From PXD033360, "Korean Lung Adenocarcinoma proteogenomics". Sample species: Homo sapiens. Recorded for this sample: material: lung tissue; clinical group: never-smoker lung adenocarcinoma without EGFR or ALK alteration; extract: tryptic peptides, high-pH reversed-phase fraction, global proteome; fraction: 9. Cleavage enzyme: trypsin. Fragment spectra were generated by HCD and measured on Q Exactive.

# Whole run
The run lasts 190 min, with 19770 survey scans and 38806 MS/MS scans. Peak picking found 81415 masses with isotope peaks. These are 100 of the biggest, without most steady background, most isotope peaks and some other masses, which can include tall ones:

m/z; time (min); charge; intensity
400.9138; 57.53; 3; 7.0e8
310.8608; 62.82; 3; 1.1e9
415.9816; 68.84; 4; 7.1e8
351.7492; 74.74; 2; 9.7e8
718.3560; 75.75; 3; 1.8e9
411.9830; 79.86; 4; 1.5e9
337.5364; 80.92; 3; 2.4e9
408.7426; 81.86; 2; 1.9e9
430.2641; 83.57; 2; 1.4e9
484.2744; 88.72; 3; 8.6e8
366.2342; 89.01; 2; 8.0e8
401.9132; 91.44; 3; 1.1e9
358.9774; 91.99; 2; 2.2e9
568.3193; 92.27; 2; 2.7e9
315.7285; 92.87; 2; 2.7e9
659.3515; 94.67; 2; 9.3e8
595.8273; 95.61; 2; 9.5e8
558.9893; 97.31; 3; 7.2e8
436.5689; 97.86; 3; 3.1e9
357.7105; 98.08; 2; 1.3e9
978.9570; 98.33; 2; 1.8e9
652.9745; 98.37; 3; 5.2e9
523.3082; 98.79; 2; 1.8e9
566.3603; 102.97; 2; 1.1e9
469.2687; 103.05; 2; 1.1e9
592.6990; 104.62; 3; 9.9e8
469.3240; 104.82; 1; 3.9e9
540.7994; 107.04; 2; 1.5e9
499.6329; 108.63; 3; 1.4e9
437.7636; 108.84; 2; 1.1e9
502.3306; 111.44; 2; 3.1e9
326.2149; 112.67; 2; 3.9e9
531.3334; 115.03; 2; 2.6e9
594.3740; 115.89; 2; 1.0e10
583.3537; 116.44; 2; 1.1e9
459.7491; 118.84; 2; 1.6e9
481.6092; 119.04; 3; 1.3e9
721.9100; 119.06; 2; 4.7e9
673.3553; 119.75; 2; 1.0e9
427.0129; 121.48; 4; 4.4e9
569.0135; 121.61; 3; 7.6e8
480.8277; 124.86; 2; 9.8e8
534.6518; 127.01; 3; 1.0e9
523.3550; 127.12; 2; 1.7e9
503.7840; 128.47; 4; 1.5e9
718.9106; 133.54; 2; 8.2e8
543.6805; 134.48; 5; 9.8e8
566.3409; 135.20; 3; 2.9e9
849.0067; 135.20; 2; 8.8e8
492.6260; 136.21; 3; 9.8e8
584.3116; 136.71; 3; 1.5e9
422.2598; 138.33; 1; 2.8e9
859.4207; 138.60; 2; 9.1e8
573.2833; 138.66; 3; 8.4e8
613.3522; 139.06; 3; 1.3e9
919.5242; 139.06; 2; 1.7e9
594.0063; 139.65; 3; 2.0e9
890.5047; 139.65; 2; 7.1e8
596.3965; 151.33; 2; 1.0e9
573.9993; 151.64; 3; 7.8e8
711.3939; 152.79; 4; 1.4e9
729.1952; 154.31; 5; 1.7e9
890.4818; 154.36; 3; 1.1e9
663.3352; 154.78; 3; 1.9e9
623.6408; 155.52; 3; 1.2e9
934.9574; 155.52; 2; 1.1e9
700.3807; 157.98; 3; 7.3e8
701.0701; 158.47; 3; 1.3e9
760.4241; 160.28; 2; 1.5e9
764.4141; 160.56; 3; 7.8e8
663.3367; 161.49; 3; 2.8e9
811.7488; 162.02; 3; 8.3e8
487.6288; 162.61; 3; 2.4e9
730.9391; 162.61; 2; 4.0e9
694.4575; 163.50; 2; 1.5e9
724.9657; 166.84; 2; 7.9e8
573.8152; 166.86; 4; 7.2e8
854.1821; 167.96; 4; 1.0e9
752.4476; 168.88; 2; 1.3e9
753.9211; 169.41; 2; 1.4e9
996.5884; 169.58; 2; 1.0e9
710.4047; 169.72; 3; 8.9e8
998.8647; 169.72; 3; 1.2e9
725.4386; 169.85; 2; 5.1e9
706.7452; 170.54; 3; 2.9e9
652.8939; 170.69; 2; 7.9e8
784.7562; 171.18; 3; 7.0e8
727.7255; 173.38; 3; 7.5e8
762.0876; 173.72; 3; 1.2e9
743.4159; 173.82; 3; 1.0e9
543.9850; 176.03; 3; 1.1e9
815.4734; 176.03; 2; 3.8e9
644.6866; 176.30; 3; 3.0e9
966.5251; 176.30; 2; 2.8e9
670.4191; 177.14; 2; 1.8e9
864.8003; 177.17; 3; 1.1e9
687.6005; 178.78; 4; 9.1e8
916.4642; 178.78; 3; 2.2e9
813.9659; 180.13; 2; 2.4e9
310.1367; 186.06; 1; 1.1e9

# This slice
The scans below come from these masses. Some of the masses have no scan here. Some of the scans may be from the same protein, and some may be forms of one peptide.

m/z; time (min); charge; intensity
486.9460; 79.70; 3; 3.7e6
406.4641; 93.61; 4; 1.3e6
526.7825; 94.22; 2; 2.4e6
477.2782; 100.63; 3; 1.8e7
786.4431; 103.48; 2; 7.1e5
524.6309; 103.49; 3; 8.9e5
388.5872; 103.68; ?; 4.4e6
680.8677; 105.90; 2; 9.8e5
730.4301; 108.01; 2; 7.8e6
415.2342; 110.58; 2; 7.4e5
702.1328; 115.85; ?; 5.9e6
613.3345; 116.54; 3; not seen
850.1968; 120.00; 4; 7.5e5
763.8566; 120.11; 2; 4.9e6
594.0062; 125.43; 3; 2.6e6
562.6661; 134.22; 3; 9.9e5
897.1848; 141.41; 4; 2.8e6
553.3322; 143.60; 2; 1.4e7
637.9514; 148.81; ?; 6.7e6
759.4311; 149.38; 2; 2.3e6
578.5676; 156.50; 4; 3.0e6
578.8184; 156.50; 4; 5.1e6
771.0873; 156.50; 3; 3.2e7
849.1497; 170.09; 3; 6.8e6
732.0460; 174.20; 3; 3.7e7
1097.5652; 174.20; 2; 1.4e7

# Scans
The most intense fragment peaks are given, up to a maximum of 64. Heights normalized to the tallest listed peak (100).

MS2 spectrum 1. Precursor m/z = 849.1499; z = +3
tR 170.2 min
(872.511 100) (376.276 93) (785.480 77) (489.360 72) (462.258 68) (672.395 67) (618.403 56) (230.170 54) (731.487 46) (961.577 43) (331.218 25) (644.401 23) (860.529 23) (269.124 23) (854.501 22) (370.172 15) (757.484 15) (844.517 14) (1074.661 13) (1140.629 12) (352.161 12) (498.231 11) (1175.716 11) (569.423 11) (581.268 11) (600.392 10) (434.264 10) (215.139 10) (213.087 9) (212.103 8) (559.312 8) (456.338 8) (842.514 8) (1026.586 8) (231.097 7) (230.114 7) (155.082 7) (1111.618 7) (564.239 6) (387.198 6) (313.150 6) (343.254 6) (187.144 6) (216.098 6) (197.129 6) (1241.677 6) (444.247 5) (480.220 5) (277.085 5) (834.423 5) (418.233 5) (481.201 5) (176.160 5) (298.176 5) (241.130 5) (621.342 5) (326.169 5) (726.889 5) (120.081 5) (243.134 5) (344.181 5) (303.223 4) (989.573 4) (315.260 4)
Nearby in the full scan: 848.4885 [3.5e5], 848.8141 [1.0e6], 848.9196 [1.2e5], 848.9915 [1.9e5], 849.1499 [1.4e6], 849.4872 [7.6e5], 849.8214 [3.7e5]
Putative peptide: no confident match

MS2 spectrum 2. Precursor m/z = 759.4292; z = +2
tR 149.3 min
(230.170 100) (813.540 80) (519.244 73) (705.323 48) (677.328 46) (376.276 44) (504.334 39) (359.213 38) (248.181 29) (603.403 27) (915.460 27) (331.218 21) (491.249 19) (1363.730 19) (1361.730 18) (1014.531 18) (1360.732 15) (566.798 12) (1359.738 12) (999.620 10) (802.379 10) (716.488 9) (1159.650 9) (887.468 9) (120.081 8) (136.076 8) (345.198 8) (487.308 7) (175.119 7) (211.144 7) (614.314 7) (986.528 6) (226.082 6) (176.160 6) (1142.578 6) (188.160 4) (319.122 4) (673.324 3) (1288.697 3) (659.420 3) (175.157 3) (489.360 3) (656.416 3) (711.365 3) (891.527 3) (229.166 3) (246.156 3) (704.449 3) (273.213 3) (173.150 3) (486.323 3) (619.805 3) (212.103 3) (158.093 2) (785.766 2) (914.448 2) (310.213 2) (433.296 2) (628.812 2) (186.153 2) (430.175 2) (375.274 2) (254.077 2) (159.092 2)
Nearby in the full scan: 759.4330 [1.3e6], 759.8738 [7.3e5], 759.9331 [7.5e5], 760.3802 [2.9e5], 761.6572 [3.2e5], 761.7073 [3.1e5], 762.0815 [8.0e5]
Putative peptide: (tmt)-EC(cam)WPLVQK(tmt), probability 99%
Protein: KRR1 small subunit processome component homolog (KRR1, Q13601)
Peak labels: 159.092 -> W immonium, 211.144 -> internal-PL, 230.170 -> intact tag, 310.213 -> internal-PLV, 331.218 -> a(1), 359.213 -> b(1), 376.276 -> y(1), 486.323 -> y(2)-H2O, 487.308 -> y(2)-NH3, 491.249 -> a(2), 504.334 -> y(2), 519.244 -> b(2), 603.403 -> y(3), 677.328 -> a(3), 705.323 -> b(3), 716.488 -> y(4), 802.379 -> b(4), 813.540 -> y(5), 887.468 -> a(5), 915.460 -> b(5), 986.528 -> a(6), 999.620 -> y(6), 1014.531 -> b(6), 1142.578 -> b(7), 1159.650 -> y(7)

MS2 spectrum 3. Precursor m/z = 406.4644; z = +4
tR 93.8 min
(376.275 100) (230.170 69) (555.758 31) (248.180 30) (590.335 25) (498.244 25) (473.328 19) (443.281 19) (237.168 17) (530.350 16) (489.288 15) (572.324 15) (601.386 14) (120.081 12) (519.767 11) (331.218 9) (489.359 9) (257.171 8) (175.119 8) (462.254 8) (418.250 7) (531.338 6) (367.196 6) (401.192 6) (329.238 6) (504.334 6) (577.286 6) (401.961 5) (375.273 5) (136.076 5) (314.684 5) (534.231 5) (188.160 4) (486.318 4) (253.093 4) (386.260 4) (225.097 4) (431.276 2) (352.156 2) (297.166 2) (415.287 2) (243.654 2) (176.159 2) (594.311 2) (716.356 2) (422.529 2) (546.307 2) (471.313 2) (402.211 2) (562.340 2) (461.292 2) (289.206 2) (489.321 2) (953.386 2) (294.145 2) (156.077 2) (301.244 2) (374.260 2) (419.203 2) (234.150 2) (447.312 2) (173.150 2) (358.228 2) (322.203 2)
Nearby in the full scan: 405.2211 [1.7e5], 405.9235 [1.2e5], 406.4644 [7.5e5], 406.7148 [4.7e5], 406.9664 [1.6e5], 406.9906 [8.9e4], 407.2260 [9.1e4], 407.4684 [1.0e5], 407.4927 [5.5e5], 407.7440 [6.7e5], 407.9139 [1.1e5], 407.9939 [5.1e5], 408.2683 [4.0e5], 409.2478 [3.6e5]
Putative peptide: (tmt)-TMDRFDDHK(tmt), probability 99%
Protein: V-type proton ATPase subunit S1 (ATP6AP1, Q15904)
Peak labels: 120.081 -> F immonium, 230.170 -> intact tag, 257.171 -> y(2) 2+, 314.684 -> y(3) 2+, 331.218 -> b(1), 367.196 -> b(4) 2+, 376.275 -> y(1), 401.961 -> prec-H2O 4+, 402.211 -> prec-NH3 4+, 419.203 -> internal-DRF, 462.254 -> b(2), 498.244 -> b(6) 2+, 534.231 -> internal-DRFD, 555.758 -> b(7) 2+, 577.286 -> b(3), 716.356 -> b(4)-NH3

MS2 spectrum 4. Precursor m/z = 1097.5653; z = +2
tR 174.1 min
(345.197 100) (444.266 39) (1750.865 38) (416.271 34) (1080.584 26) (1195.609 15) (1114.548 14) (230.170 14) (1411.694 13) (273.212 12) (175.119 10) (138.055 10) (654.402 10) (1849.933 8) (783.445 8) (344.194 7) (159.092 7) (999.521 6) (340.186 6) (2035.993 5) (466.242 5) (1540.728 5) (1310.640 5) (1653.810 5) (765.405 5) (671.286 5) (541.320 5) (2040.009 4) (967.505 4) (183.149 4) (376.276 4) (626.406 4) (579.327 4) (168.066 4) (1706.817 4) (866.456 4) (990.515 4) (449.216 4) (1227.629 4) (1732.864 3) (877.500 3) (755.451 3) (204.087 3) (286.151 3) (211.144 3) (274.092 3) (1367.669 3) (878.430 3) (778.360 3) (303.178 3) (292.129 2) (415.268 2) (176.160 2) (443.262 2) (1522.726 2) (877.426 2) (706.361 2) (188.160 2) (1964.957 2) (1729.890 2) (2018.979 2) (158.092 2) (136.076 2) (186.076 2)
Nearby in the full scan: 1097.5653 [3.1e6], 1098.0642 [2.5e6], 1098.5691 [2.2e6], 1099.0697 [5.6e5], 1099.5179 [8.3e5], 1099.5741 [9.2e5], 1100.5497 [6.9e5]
Putative peptide: (tmt)-DVPLETDDLTTWLYQR, probability 99%
Protein: Acyl-CoA:lysophosphatidylglycerol acyltransferase 1 (LPGAT1, Q92604)
Peak labels: 136.076 -> Y immonium, 158.092 -> y(1)-NH3, 159.092 -> W immonium, 175.119 -> y(1), 183.149 -> internal-PL-CO, 211.144 -> internal-PL, 230.170 -> intact tag, 286.151 -> y(2)-NH3, 292.129 -> internal-YQ, 303.178 -> y(2), 340.186 -> internal-PLE, 345.197 -> b(1), 416.271 -> a(2), 444.266 -> b(2), 449.216 -> y(3)-NH3, 466.242 -> y(3), 541.320 -> b(3), 579.327 -> y(4), 626.406 -> a(4), 654.402 -> b(4), 671.286 -> internal-PLETDD, 755.451 -> a(5), 765.405 -> y(5), 783.445 -> b(5), 866.456 -> y(6), 967.505 -> y(7), 999.521 -> b(7), 1080.584 -> y(8), 1114.548 -> b(8), 1195.609 -> y(9), 1227.629 -> b(9), 1310.640 -> y(10), 1411.694 -> y(11), 1522.726 -> y(12)-H2O, 1540.728 -> y(12), 1653.810 -> y(13), 1732.864 -> y(14)-H2O, 1750.865 -> y(14), 1849.933 -> y(15)

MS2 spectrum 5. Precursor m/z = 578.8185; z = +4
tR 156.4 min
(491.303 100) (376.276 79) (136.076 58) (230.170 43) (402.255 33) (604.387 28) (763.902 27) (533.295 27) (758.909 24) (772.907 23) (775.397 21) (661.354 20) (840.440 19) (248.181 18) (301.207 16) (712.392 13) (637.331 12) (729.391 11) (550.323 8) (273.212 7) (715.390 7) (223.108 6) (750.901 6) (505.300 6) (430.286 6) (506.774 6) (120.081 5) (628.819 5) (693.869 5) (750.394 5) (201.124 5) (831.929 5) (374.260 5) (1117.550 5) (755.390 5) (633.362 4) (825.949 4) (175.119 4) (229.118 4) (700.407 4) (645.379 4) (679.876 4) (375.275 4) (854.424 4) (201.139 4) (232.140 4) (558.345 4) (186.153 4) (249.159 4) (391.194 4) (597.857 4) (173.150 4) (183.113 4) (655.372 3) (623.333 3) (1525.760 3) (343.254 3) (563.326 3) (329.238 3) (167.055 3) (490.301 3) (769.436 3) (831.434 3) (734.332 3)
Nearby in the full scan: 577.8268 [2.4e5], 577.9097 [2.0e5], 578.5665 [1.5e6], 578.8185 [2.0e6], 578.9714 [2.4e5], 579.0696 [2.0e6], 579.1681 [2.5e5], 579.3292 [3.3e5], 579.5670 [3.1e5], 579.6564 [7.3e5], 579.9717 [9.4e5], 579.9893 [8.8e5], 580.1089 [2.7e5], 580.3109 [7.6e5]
Putative peptide: (tmt)-ATMQNLNDRLASYLDK(tmt) at M+1, probability 99%
Protein: Keratin, type I cytoskeletal 17 (KRT17, Q04695) (or a close relative), a common contaminant
Peak labels: 136.076 -> Y immonium, 201.124 -> internal-LD-CO, 229.118 -> internal-LD, 230.170 -> intact tag, 273.212 -> a(1), 301.207 -> b(1), 374.260 -> a(2), 376.276 -> y(1), 402.255 -> b(2), 491.303 -> y(2), 505.300 -> a(3), 533.295 -> b(3), 597.857 -> y(8) 2+, 604.387 -> y(3), 628.819 -> b(9)-NH3 2+, 633.362 -> a(4), 637.331 -> b(9) 2+, 655.372 -> y(9) 2+, 661.354 -> b(4), 693.869 -> b(10) 2+, 712.392 -> y(10) 2+, 729.391 -> b(11) 2+, 763.902 -> b(12)-H2O 2+, 772.907 -> b(12) 2+, 775.397 -> b(5), 825.949 -> y(12) 2+, 1117.550 -> b(8)

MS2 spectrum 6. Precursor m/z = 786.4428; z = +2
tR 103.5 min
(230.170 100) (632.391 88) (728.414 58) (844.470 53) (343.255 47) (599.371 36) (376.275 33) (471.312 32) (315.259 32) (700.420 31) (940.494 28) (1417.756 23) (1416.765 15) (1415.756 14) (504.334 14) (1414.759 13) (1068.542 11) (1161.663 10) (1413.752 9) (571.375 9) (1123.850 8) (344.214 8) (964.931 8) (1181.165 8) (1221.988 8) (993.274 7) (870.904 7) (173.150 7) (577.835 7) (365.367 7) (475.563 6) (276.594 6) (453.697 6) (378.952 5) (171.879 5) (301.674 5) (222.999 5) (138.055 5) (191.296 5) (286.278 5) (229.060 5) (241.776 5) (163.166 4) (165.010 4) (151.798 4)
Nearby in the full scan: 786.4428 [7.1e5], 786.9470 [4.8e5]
Putative peptide: (tmt)-LQQEPDGAGAK(tmt), probability 99%
Protein: Diacylglycerol kinase zeta (DGKZ, Q13574)
Peak labels: 230.170 -> intact tag, 315.259 -> a(1), 343.255 -> b(1), 376.275 -> y(1), 471.312 -> b(2), 504.334 -> y(3), 571.375 -> a(3), 599.371 -> b(3), 632.391 -> y(5), 700.420 -> a(4), 728.414 -> b(4), 844.470 -> y(7), 940.494 -> b(6), 1068.542 -> b(8)

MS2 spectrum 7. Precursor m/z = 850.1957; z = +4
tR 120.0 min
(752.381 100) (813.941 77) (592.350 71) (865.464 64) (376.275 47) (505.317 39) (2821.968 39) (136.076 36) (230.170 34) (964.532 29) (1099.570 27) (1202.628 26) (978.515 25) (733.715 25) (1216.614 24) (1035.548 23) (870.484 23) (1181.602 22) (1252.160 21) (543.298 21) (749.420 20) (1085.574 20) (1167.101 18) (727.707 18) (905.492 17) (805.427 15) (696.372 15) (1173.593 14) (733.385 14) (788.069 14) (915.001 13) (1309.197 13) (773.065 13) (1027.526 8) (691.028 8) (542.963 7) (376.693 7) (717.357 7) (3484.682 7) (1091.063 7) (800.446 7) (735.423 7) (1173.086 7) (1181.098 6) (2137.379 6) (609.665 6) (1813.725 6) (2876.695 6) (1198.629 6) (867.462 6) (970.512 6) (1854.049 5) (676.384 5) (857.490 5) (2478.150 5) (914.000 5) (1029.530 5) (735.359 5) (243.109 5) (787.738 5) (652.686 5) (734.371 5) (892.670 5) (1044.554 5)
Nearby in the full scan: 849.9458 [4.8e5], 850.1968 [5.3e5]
Putative peptide: (tmt)-RRPVSVSPSSSQEISENQYAVIC(cam)SEK(tmt) at M+2, probability 99%
Protein: Syntaxin-binding protein 5 (STXBP5, Q5T5C0)
Peak labels: 136.076 -> Y immonium, 230.170 -> intact tag, 243.109 -> internal-NQ, 376.275 -> y(1), 376.693 -> y(4) 2+, 505.317 -> y(2), 542.963 -> b(13) 3+, 543.298 -> b(13) 3+ iso1, 592.350 -> y(3), 609.665 -> b(15) 3+, 652.686 -> b(16) 3+, 676.384 -> b(11)-H2O 2+, 733.385 -> b(18) 3+, 733.715 -> b(18) 3+ iso1, 734.371 -> y(4)-H2O, 735.359 -> y(4)-NH3, 749.420 -> b(12) 2+, 752.381 -> y(4), 787.738 -> b(19) 3+, 788.069 -> b(19) 3+ iso1, 805.427 -> b(13)-NH3 2+, 813.941 -> b(13) 2+, 865.464 -> y(5), 870.484 -> b(14) 2+, 905.492 -> b(15)-NH3 2+, 914.000 -> b(15) 2+, 964.532 -> y(6), 978.515 -> b(16) 2+, 1035.548 -> b(17) 2+, 1091.063 -> b(18)-NH3 2+, 1099.570 -> b(18) 2+, 1181.098 -> b(19) 2+, 1181.602 -> y(8)-NH3, 1198.629 -> y(8), 1216.614 -> b(20) 2+

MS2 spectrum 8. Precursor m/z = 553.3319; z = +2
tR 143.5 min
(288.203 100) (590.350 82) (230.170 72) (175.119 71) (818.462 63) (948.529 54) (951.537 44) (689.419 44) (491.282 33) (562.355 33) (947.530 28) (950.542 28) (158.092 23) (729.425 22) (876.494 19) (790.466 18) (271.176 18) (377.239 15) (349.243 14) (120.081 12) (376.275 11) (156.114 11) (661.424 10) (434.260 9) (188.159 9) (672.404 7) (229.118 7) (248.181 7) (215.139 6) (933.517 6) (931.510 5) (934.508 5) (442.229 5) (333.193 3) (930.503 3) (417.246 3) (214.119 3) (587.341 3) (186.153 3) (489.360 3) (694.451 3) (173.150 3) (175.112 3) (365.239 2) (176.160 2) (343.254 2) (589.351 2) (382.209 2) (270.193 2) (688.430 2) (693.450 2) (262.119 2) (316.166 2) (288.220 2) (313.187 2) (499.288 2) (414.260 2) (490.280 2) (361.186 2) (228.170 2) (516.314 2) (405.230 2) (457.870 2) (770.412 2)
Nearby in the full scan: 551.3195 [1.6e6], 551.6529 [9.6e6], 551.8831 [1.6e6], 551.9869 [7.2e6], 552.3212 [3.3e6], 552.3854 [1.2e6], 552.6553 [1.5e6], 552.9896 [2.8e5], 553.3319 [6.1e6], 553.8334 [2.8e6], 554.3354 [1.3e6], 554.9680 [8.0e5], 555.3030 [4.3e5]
Putative peptide: (tmt)-FGGVVELR, probability 99%
Protein: Ribose-5-phosphate isomerase (RPIA, P49247)
Peak labels: 120.081 -> F immonium, 158.092 -> y(1)-NH3, 175.119 -> y(1), 214.119 -> internal-GGV, 229.118 -> internal-VE, 230.170 -> intact tag, 270.193 -> y(2)-H2O, 271.176 -> y(2)-NH3, 288.203 -> y(2), 313.187 -> internal-GGVV, 349.243 -> a(1), 377.239 -> b(1), 417.246 -> y(3), 434.260 -> b(2), 491.282 -> b(3), 499.288 -> y(4)-NH3, 516.314 -> y(4), 562.355 -> a(4), 590.350 -> b(4), 661.424 -> a(5), 672.404 -> y(6), 689.419 -> b(5), 729.425 -> y(7), 790.466 -> a(6), 818.462 -> b(6)

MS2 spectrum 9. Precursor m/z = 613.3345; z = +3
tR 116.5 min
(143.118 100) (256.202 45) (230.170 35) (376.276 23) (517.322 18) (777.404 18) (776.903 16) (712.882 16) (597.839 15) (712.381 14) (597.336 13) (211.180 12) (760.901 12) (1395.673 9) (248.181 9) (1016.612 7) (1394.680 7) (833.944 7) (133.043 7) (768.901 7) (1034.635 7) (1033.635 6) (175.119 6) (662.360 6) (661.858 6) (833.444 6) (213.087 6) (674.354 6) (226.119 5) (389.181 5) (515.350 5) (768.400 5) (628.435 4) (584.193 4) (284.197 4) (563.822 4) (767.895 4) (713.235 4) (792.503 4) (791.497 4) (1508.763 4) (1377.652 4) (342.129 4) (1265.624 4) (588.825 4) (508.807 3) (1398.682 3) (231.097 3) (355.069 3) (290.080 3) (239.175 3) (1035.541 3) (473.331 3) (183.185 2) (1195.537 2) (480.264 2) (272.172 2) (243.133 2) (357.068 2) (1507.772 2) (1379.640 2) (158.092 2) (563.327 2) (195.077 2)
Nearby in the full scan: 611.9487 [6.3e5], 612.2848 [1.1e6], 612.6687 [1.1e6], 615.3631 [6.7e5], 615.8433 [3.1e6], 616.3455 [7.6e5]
Putative peptide: unknown

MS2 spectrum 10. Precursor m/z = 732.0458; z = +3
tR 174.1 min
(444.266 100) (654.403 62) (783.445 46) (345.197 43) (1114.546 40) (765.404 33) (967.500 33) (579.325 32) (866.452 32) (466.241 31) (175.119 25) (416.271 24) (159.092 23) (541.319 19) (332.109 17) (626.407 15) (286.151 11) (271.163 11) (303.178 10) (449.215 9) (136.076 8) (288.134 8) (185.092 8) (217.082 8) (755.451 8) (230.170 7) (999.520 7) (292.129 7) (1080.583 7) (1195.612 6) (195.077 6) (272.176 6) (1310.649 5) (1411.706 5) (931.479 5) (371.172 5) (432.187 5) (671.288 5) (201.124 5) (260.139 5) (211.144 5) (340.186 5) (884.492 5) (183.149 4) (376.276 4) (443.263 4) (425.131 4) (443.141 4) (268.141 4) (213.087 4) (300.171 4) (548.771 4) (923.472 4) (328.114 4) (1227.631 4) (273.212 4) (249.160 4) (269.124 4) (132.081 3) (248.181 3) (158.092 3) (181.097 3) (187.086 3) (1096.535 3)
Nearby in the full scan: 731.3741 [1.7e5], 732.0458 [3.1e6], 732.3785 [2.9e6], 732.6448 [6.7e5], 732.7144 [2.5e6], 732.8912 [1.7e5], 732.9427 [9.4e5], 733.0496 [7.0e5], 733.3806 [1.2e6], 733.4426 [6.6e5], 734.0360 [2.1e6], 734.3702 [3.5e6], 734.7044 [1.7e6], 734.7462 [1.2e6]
The same neutral mass as scan 4, in a different charge state and at about the same time. Shared peaks include scan 4's y(3), y(4), y(5), y(6), y(7), y(8), y(9) and y(10).
Putative peptide: (tmt)-DVPLETDDLTTWLYQR, probability 99%
Protein: Acyl-CoA:lysophosphatidylglycerol acyltransferase 1 (LPGAT1, Q92604)
Peak labels: 136.076 -> Y immonium, 158.092 -> y(1)-NH3, 159.092 -> W immonium, 175.119 -> y(1), 183.149 -> internal-PL-CO, 211.144 -> internal-PL, 217.082 -> internal-TD, 230.170 -> intact tag, 260.139 -> internal-TW-CO, 272.176 -> internal-WL-CO, 286.151 -> y(2)-NH3, 288.134 -> internal-TW, 292.129 -> internal-YQ, 300.171 -> internal-WL, 303.178 -> y(2), 332.109 -> internal-TDD, 340.186 -> internal-PLE, 345.197 -> b(1), 416.271 -> a(2), 444.266 -> b(2), 449.215 -> y(3)-NH3, 466.241 -> y(3), 541.319 -> b(3), 579.325 -> y(4), 626.407 -> a(4), 654.403 -> b(4), 671.288 -> internal-PLETDD, 755.451 -> a(5), 765.404 -> y(5), 783.445 -> b(5), 866.452 -> y(6), 884.492 -> b(6), 967.500 -> y(7), 999.520 -> b(7), 1080.583 -> y(8), 1096.535 -> b(8)-H2O, 1114.546 -> b(8), 1195.612 -> y(9), 1227.631 -> b(9), 1310.649 -> y(10)

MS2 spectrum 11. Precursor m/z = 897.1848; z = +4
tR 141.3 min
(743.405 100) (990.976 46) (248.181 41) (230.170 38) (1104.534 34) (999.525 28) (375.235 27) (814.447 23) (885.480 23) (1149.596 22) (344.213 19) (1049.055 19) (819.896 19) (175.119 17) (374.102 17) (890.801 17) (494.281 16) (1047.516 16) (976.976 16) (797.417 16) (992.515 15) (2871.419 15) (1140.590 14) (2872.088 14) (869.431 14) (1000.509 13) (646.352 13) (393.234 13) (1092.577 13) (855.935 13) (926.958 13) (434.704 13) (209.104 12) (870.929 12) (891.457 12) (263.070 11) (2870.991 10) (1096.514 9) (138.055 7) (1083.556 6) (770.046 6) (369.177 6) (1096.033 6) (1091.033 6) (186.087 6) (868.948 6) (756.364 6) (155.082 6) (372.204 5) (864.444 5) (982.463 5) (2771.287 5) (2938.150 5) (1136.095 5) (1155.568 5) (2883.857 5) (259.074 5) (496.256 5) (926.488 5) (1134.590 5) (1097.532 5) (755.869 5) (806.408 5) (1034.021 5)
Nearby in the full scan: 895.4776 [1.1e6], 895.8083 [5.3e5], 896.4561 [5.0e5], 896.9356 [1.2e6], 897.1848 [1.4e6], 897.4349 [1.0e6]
Putative peptide: (tmt)-NHEEEMNALRGQVGGEINVEM(ox)DAAPGVDLSR at M+3, probability 99%
Protein: Keratin, type I cytoskeletal 17 (KRT17, Q04695) (or a close relative), a common contaminant
Peak labels: 155.082 -> internal-PG, 175.119 -> y(1), 186.087 -> internal-NA, 230.170 -> intact tag, 263.070 -> internal-M(ox)D, 344.213 -> b(1), 369.177 -> internal-PGVD, 372.204 -> y(7) 2+, 375.235 -> y(3), 434.704 -> b(5) 2+, 646.352 -> y(6), 743.405 -> y(7), 755.869 -> b(11) 2+, 756.364 -> b(11) 2+ iso1, 797.417 -> y(8)-NH3, 814.447 -> y(8), 819.896 -> b(12) 2+, 869.431 -> b(13) 2+, 885.480 -> y(9), 982.463 -> b(16)-NH3 2+, 990.976 -> b(16) 2+, 1000.509 -> y(10), 1047.516 -> b(17) 2+, 1096.033 -> b(18)-NH3 2+, 1104.534 -> b(18) 2+

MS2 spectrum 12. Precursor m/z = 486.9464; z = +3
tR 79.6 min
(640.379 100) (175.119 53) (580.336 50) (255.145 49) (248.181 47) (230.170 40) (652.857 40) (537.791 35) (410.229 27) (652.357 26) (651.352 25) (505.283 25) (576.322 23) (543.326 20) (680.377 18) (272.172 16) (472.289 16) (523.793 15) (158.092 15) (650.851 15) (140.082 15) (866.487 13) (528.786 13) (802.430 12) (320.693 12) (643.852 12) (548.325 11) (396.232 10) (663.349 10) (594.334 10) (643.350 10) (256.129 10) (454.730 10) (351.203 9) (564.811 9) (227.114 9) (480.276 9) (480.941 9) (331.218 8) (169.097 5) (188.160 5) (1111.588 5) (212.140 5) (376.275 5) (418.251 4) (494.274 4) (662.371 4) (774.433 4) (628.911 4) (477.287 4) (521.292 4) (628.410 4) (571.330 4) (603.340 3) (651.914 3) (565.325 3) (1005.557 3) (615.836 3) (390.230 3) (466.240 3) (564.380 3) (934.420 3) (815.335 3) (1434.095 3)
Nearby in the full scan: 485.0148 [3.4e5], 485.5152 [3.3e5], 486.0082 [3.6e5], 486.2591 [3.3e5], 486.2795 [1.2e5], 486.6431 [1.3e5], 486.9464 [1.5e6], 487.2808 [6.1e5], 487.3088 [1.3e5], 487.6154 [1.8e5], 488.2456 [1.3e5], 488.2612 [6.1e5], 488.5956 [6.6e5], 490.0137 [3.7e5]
Putative peptide: (tmt)-TSSASRPASLPR, probability 99%
Protein: Cytospin-A (SPECC1L, Q69YQ0)
Peak labels: 158.092 -> y(1)-NH3, 169.097 -> internal-PA, 175.119 -> y(1), 230.170 -> intact tag, 255.145 -> y(2)-NH3, 256.129 -> internal-PAS, 272.172 -> y(2), 320.693 -> y(6) 2+, 331.218 -> b(1), 390.230 -> y(7)-NH3 2+, 410.229 -> b(6) 2+, 418.251 -> b(2), 472.289 -> y(4), 477.287 -> a(3), 480.941 -> prec-H2O 3+, 494.274 -> b(8) 2+, 505.283 -> b(3), 521.292 -> y(10) 2+, 528.786 -> b(9)-H2O 2+, 537.791 -> b(9) 2+, 543.326 -> y(5), 548.325 -> a(4), 564.811 -> y(11) 2+, 576.322 -> b(4), 594.334 -> b(10) 2+, 640.379 -> y(6), 663.349 -> b(5), 802.430 -> b(6)-NH3, 866.487 -> y(8)-NH3, 1111.588 -> y(11)-NH3

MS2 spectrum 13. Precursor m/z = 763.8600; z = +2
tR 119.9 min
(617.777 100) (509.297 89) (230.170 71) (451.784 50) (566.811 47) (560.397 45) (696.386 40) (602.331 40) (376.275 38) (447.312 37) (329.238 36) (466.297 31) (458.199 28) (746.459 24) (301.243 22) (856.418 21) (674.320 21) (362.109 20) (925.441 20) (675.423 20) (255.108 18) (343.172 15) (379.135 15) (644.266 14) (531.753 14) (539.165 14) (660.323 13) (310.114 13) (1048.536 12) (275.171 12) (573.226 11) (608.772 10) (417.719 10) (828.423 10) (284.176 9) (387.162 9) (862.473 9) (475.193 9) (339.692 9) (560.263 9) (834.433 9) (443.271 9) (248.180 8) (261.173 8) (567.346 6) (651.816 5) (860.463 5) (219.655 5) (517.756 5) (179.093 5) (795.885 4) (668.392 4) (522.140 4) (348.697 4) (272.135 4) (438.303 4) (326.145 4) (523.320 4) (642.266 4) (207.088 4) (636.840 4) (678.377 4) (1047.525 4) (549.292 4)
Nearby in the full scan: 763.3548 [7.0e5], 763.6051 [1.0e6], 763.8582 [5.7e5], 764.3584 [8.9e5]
Putative peptide: no peptide assigned

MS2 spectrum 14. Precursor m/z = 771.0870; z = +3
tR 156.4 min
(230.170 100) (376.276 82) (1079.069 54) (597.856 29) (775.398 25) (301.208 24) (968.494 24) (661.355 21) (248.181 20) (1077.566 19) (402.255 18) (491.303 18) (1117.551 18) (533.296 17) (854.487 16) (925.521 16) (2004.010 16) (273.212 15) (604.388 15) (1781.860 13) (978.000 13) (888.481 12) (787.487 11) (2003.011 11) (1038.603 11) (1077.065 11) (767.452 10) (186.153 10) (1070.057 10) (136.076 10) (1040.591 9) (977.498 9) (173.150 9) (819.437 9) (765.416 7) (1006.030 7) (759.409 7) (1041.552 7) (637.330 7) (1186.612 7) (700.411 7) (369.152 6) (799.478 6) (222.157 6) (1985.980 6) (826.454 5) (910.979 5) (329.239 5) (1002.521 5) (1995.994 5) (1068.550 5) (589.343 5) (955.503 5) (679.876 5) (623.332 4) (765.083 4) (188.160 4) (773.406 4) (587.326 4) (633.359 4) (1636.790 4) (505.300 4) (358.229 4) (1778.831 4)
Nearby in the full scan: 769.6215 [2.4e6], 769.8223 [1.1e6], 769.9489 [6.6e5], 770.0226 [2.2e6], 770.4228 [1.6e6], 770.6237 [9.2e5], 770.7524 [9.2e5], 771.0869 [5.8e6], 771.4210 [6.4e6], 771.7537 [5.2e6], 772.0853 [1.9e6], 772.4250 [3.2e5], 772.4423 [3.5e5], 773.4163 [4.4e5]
Putative peptide: (tmt)-ATMQNLNDRLASYLDK(tmt), probability 99%
Protein: Keratin, type I cytoskeletal 17 (KRT17, Q04695) (or a close relative), a common contaminant
Peak labels: 136.076 -> Y immonium, 230.170 -> intact tag, 273.212 -> a(1), 301.208 -> b(1), 376.276 -> y(1), 402.255 -> b(2), 491.303 -> y(2), 505.300 -> a(3), 533.296 -> b(3), 589.343 -> y(8)-NH3 2+, 597.856 -> y(8) 2+, 604.388 -> y(3), 633.359 -> a(4), 637.330 -> b(9) 2+, 661.355 -> b(4), 765.083 -> prec-H2O 3+, 765.416 -> prec-NH3 3+, 767.452 -> y(4), 775.398 -> b(5), 854.487 -> y(5), 888.481 -> b(6), 910.979 -> b(14) 2+, 925.521 -> y(6), 955.503 -> y(14) 2+, 968.494 -> b(15) 2+, 1002.521 -> b(7), 1006.030 -> y(15) 2+, 1038.603 -> y(7), 1117.551 -> b(8)

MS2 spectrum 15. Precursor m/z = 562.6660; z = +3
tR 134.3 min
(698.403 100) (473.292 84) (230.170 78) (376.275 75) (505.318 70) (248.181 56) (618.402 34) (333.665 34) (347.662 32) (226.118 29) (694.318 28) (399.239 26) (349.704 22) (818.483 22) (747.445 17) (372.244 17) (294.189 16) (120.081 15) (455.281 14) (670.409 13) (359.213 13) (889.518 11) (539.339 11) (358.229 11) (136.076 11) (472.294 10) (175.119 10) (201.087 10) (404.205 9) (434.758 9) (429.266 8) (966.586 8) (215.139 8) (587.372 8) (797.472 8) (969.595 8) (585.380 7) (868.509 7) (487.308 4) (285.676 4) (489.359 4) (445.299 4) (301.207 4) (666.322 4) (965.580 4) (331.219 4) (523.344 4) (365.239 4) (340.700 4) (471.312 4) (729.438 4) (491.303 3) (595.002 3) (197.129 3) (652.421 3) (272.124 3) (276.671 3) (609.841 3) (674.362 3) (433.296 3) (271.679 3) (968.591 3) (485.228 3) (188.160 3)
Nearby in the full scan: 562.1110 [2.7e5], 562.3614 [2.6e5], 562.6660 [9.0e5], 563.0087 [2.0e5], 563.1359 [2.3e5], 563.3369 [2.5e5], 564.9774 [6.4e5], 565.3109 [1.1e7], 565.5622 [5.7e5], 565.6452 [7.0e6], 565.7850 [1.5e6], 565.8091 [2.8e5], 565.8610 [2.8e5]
Putative peptide: (tmt)-AATPQVAAELEK(tmt), probability 99%
Protein: Pseudouridylate synthase TRUB2, mitochondrial (TRUB2, O95900)
Peak labels: 201.087 -> internal-AE, 226.118 -> internal-PQ, 230.170 -> intact tag, 272.124 -> internal-AAE, 301.207 -> b(1), 372.244 -> b(2), 376.275 -> y(1), 445.299 -> a(3), 455.281 -> b(3)-H2O, 473.292 -> b(3), 487.308 -> y(2)-H2O, 505.318 -> y(2), 618.402 -> y(3), 670.409 -> a(5), 698.403 -> b(5), 729.438 -> y(4)-H2O, 747.445 -> y(4), 797.472 -> b(6), 818.483 -> y(5), 868.509 -> b(7), 889.518 -> y(6)

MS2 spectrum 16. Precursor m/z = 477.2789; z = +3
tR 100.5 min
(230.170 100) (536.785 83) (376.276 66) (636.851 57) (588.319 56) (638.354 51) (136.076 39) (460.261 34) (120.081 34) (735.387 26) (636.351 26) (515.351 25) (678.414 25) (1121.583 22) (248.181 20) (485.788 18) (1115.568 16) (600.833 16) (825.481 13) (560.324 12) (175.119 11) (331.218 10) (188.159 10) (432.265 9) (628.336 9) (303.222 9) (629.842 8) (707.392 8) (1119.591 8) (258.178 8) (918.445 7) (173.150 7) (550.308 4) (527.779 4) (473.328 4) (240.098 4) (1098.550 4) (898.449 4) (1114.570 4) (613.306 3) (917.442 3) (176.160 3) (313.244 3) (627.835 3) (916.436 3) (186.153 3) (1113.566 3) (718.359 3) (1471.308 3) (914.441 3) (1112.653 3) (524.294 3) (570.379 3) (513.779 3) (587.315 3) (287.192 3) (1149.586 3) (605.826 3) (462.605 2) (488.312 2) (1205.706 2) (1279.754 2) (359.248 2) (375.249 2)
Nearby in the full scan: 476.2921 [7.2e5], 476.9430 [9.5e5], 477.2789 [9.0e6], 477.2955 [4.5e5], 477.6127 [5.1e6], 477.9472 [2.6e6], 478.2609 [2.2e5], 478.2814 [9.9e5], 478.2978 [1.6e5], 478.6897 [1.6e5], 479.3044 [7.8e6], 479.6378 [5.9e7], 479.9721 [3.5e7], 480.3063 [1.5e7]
Putative peptide: (tmt)-TEQFYRK(tmt), probability 99%
Protein: Ribosomal L1 domain-containing protein 1 (RSL1D1, O76021)
Peak labels: 120.081 -> F immonium, 136.076 -> Y immonium, 230.170 -> intact tag, 258.178 -> y(2)-NH3 2+, 303.222 -> a(1), 331.218 -> b(1), 359.248 -> y(1)-NH3, 376.276 -> y(1), 432.265 -> a(2), 460.261 -> b(2), 485.788 -> y(5) 2+, 515.351 -> y(2)-NH3, 527.779 -> b(6) 2+, 550.308 -> y(6) 2+, 560.324 -> a(3), 588.319 -> b(3), 678.414 -> y(3)-NH3, 707.392 -> a(4), 718.359 -> b(4)-NH3, 735.387 -> b(4), 825.481 -> y(4)-NH3, 898.449 -> b(5)

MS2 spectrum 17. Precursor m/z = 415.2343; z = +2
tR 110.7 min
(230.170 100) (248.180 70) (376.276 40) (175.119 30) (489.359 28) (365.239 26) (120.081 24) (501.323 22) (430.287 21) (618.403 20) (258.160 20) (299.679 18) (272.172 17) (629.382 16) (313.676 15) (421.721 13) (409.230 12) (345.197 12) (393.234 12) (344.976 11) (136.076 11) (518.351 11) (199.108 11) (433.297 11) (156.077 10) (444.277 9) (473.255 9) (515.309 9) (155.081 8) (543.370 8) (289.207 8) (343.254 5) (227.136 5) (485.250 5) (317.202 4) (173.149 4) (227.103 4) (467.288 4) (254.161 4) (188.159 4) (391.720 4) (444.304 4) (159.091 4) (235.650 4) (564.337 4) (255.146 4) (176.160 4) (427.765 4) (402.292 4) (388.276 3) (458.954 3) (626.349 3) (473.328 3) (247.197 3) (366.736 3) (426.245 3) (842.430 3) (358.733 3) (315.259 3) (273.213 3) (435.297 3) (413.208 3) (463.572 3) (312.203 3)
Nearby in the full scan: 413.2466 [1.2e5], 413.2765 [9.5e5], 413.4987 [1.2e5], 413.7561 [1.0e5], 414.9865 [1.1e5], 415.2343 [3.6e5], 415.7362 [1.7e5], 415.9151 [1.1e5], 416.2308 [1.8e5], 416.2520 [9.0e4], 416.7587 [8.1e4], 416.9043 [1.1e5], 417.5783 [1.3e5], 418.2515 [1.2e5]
Putative peptide: not identified

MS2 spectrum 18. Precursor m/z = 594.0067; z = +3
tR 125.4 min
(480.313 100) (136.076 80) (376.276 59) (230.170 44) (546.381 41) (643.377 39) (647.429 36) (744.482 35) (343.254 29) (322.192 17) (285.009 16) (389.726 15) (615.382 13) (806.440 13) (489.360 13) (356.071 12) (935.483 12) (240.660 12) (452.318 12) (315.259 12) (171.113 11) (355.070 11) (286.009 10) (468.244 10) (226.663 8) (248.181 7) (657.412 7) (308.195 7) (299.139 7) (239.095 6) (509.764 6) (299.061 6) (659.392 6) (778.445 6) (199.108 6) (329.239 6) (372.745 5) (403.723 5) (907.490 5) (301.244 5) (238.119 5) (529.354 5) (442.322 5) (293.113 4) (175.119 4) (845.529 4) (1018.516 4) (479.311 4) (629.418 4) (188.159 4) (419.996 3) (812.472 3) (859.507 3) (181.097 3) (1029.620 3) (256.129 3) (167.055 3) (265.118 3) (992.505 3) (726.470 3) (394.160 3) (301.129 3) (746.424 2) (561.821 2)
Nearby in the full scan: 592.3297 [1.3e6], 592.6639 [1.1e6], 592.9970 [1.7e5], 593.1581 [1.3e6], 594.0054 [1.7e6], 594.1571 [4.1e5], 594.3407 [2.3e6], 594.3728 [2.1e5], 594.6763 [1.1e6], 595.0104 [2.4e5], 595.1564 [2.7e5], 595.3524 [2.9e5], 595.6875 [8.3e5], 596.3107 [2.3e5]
Putative peptide: (tmt)-LHYYETPTGIK(tmt), probability 99%
Protein: Trafficking protein particle complex subunit 1 (TRAPPC1, Q9Y5R8)
Peak labels: 136.076 -> Y immonium, 171.113 -> internal-GI, 181.097 -> internal-TP-H2O, 199.108 -> internal-TP, 230.170 -> intact tag, 238.119 -> internal-PTG-H2O, 240.660 -> b(2) 2+, 256.129 -> internal-PTG, 265.118 -> internal-YE-CO, 293.113 -> internal-YE, 301.129 -> internal-HY, 315.259 -> a(1), 322.192 -> b(3) 2+, 343.254 -> b(1), 372.745 -> y(5) 2+, 376.276 -> y(1), 394.160 -> internal-YET, 403.723 -> b(4) 2+, 452.318 -> a(2), 468.244 -> b(5) 2+, 480.313 -> b(2), 489.360 -> y(2), 509.764 -> b(6)-H2O 2+, 529.354 -> y(3)-NH3, 546.381 -> y(3), 615.382 -> a(3), 629.418 -> y(4)-H2O, 643.377 -> b(3), 647.429 -> y(4), 726.470 -> y(5)-H2O, 744.482 -> y(5), 778.445 -> a(4), 806.440 -> b(4), 845.529 -> y(6), 907.490 -> a(5), 935.483 -> b(5), 1018.516 -> b(6)-H2O

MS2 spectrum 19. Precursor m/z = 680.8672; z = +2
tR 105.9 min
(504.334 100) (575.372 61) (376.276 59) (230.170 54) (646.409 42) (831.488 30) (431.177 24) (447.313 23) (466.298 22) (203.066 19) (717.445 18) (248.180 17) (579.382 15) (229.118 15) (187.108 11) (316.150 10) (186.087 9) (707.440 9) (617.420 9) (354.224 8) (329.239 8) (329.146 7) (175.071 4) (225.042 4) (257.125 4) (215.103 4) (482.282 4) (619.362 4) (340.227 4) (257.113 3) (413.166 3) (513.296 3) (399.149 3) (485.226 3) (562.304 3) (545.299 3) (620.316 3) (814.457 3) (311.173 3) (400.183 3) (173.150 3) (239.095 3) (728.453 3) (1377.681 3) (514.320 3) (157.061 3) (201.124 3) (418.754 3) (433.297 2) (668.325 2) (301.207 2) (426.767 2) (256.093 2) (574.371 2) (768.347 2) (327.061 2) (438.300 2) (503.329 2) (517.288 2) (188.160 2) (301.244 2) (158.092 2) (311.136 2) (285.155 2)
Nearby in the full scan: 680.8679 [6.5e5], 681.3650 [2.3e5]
Putative peptide: SDIDVNAAAGAK(tmt), probability 99%
Protein: Isoform 3 of CLIP-associating protein 2 (CLASP2, O75122-3) (or a close relative)
Peak labels: 158.092 -> internal-NA-CO, 175.071 -> a(2), 186.087 -> internal-NA, 187.108 -> internal-DV-CO, 201.124 -> internal-DI-CO, 203.066 -> b(2), 215.103 -> internal-DV, 229.118 -> internal-DI, 230.170 -> intact tag, 257.125 -> internal-NAA, 285.155 -> internal-VNA, 316.150 -> b(3), 329.146 -> internal-DVN, 376.276 -> y(1), 400.183 -> internal-DVNA, 413.166 -> b(4)-H2O, 431.177 -> b(4), 447.313 -> y(2), 504.334 -> y(3), 575.372 -> y(4), 646.409 -> y(5), 717.445 -> y(6), 768.347 -> b(8)-H2O, 814.457 -> y(7)-NH3, 831.488 -> y(7)

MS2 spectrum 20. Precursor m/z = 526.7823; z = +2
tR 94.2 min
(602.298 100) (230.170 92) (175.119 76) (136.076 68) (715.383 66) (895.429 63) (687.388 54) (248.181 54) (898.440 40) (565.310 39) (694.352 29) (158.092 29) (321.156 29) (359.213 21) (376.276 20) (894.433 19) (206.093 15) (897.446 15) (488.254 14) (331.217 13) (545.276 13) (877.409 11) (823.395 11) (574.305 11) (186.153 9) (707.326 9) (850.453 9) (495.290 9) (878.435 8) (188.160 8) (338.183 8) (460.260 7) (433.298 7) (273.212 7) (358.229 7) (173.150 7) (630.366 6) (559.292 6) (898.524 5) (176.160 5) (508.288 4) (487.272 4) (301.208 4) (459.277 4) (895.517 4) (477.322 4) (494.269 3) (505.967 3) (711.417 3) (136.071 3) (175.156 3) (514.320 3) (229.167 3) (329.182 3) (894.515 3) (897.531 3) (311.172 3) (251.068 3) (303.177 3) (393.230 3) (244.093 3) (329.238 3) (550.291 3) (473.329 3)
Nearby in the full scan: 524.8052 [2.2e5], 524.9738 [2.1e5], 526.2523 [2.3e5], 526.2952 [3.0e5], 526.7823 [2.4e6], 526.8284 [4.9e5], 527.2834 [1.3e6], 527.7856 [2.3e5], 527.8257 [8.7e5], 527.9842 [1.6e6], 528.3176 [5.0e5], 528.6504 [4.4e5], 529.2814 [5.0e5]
Putative peptide: (tmt)-EEGGLYR, probability 99%
Protein: Protein misato homolog 1 (MSTO1, Q9BUK6)
Peak labels: 136.076 -> Y immonium, 158.092 -> y(1)-NH3, 175.119 -> y(1), 230.170 -> intact tag, 244.093 -> internal-EGG, 321.156 -> y(2)-NH3, 331.217 -> a(1), 338.183 -> y(2), 359.213 -> b(1), 460.260 -> a(2), 488.254 -> b(2), 508.288 -> y(4), 545.276 -> b(3), 565.310 -> y(5), 574.305 -> a(4), 602.298 -> b(4), 687.388 -> a(5), 694.352 -> y(6), 715.383 -> b(5)

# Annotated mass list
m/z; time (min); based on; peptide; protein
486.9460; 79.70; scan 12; (tmt)-TSSASRPASLPR; SPECC1L
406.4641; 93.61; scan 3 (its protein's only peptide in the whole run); (tmt)-TMDRFDDHK(tmt); ATP6AP1 (rests on one peptide)
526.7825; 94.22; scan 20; (tmt)-EEGGLYR; MSTO1
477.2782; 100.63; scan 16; (tmt)-TEQFYRK(tmt); RSL1D1
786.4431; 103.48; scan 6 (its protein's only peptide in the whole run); (tmt)-LQQEPDGAGAK(tmt); DGKZ (rests on one peptide)
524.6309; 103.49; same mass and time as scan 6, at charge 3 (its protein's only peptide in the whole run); (tmt)-LQQEPDGAGAK(tmt); DGKZ (rests on one peptide)
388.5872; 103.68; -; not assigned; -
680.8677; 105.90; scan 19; SDIDVNAAAGAK(tmt); CLASP2 (or a close relative)
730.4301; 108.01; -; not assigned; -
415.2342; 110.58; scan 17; not assigned; -
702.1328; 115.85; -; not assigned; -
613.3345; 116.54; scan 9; not assigned; -
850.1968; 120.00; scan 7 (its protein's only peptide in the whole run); (tmt)-RRPVSVSPSSSQEISENQYAVIC(cam)SEK(tmt) at M+2; STXBP5 (rests on one peptide)
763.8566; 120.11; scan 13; not assigned; -
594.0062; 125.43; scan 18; (tmt)-LHYYETPTGIK(tmt); TRAPPC1
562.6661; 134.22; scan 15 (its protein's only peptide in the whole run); (tmt)-AATPQVAAELEK(tmt); TRUB2 (rests on one peptide)
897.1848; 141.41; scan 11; (tmt)-NHEEEMNALRGQVGGEINVEM(ox)DAAPGVDLSR at M+3; KRT17 (or a close relative), a contaminant
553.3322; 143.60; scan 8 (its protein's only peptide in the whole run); (tmt)-FGGVVELR; RPIA (rests on one peptide)
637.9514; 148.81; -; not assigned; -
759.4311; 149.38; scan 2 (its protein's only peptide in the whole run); (tmt)-EC(cam)WPLVQK(tmt); KRR1 (rests on one peptide)
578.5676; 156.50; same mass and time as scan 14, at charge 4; (tmt)-ATMQNLNDRLASYLDK(tmt); KRT17 (or a close relative), a contaminant
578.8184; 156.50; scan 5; (tmt)-ATMQNLNDRLASYLDK(tmt) at M+1; KRT17 (or a close relative), a contaminant
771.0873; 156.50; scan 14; (tmt)-ATMQNLNDRLASYLDK(tmt); KRT17 (or a close relative), a contaminant
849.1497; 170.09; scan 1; not assigned; -
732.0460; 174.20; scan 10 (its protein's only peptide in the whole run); (tmt)-DVPLETDDLTTWLYQR; LPGAT1 (rests on one peptide)
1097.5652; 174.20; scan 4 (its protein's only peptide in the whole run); (tmt)-DVPLETDDLTTWLYQR; LPGAT1 (rests on one peptide)

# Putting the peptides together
- Scans 5, 11 and 14: 2 peptides of Keratin, type I cytoskeletal 17 (KRT17, Q04695), a common contaminant. These scans cover residues 86-101 and 221-251 of its 432 residues.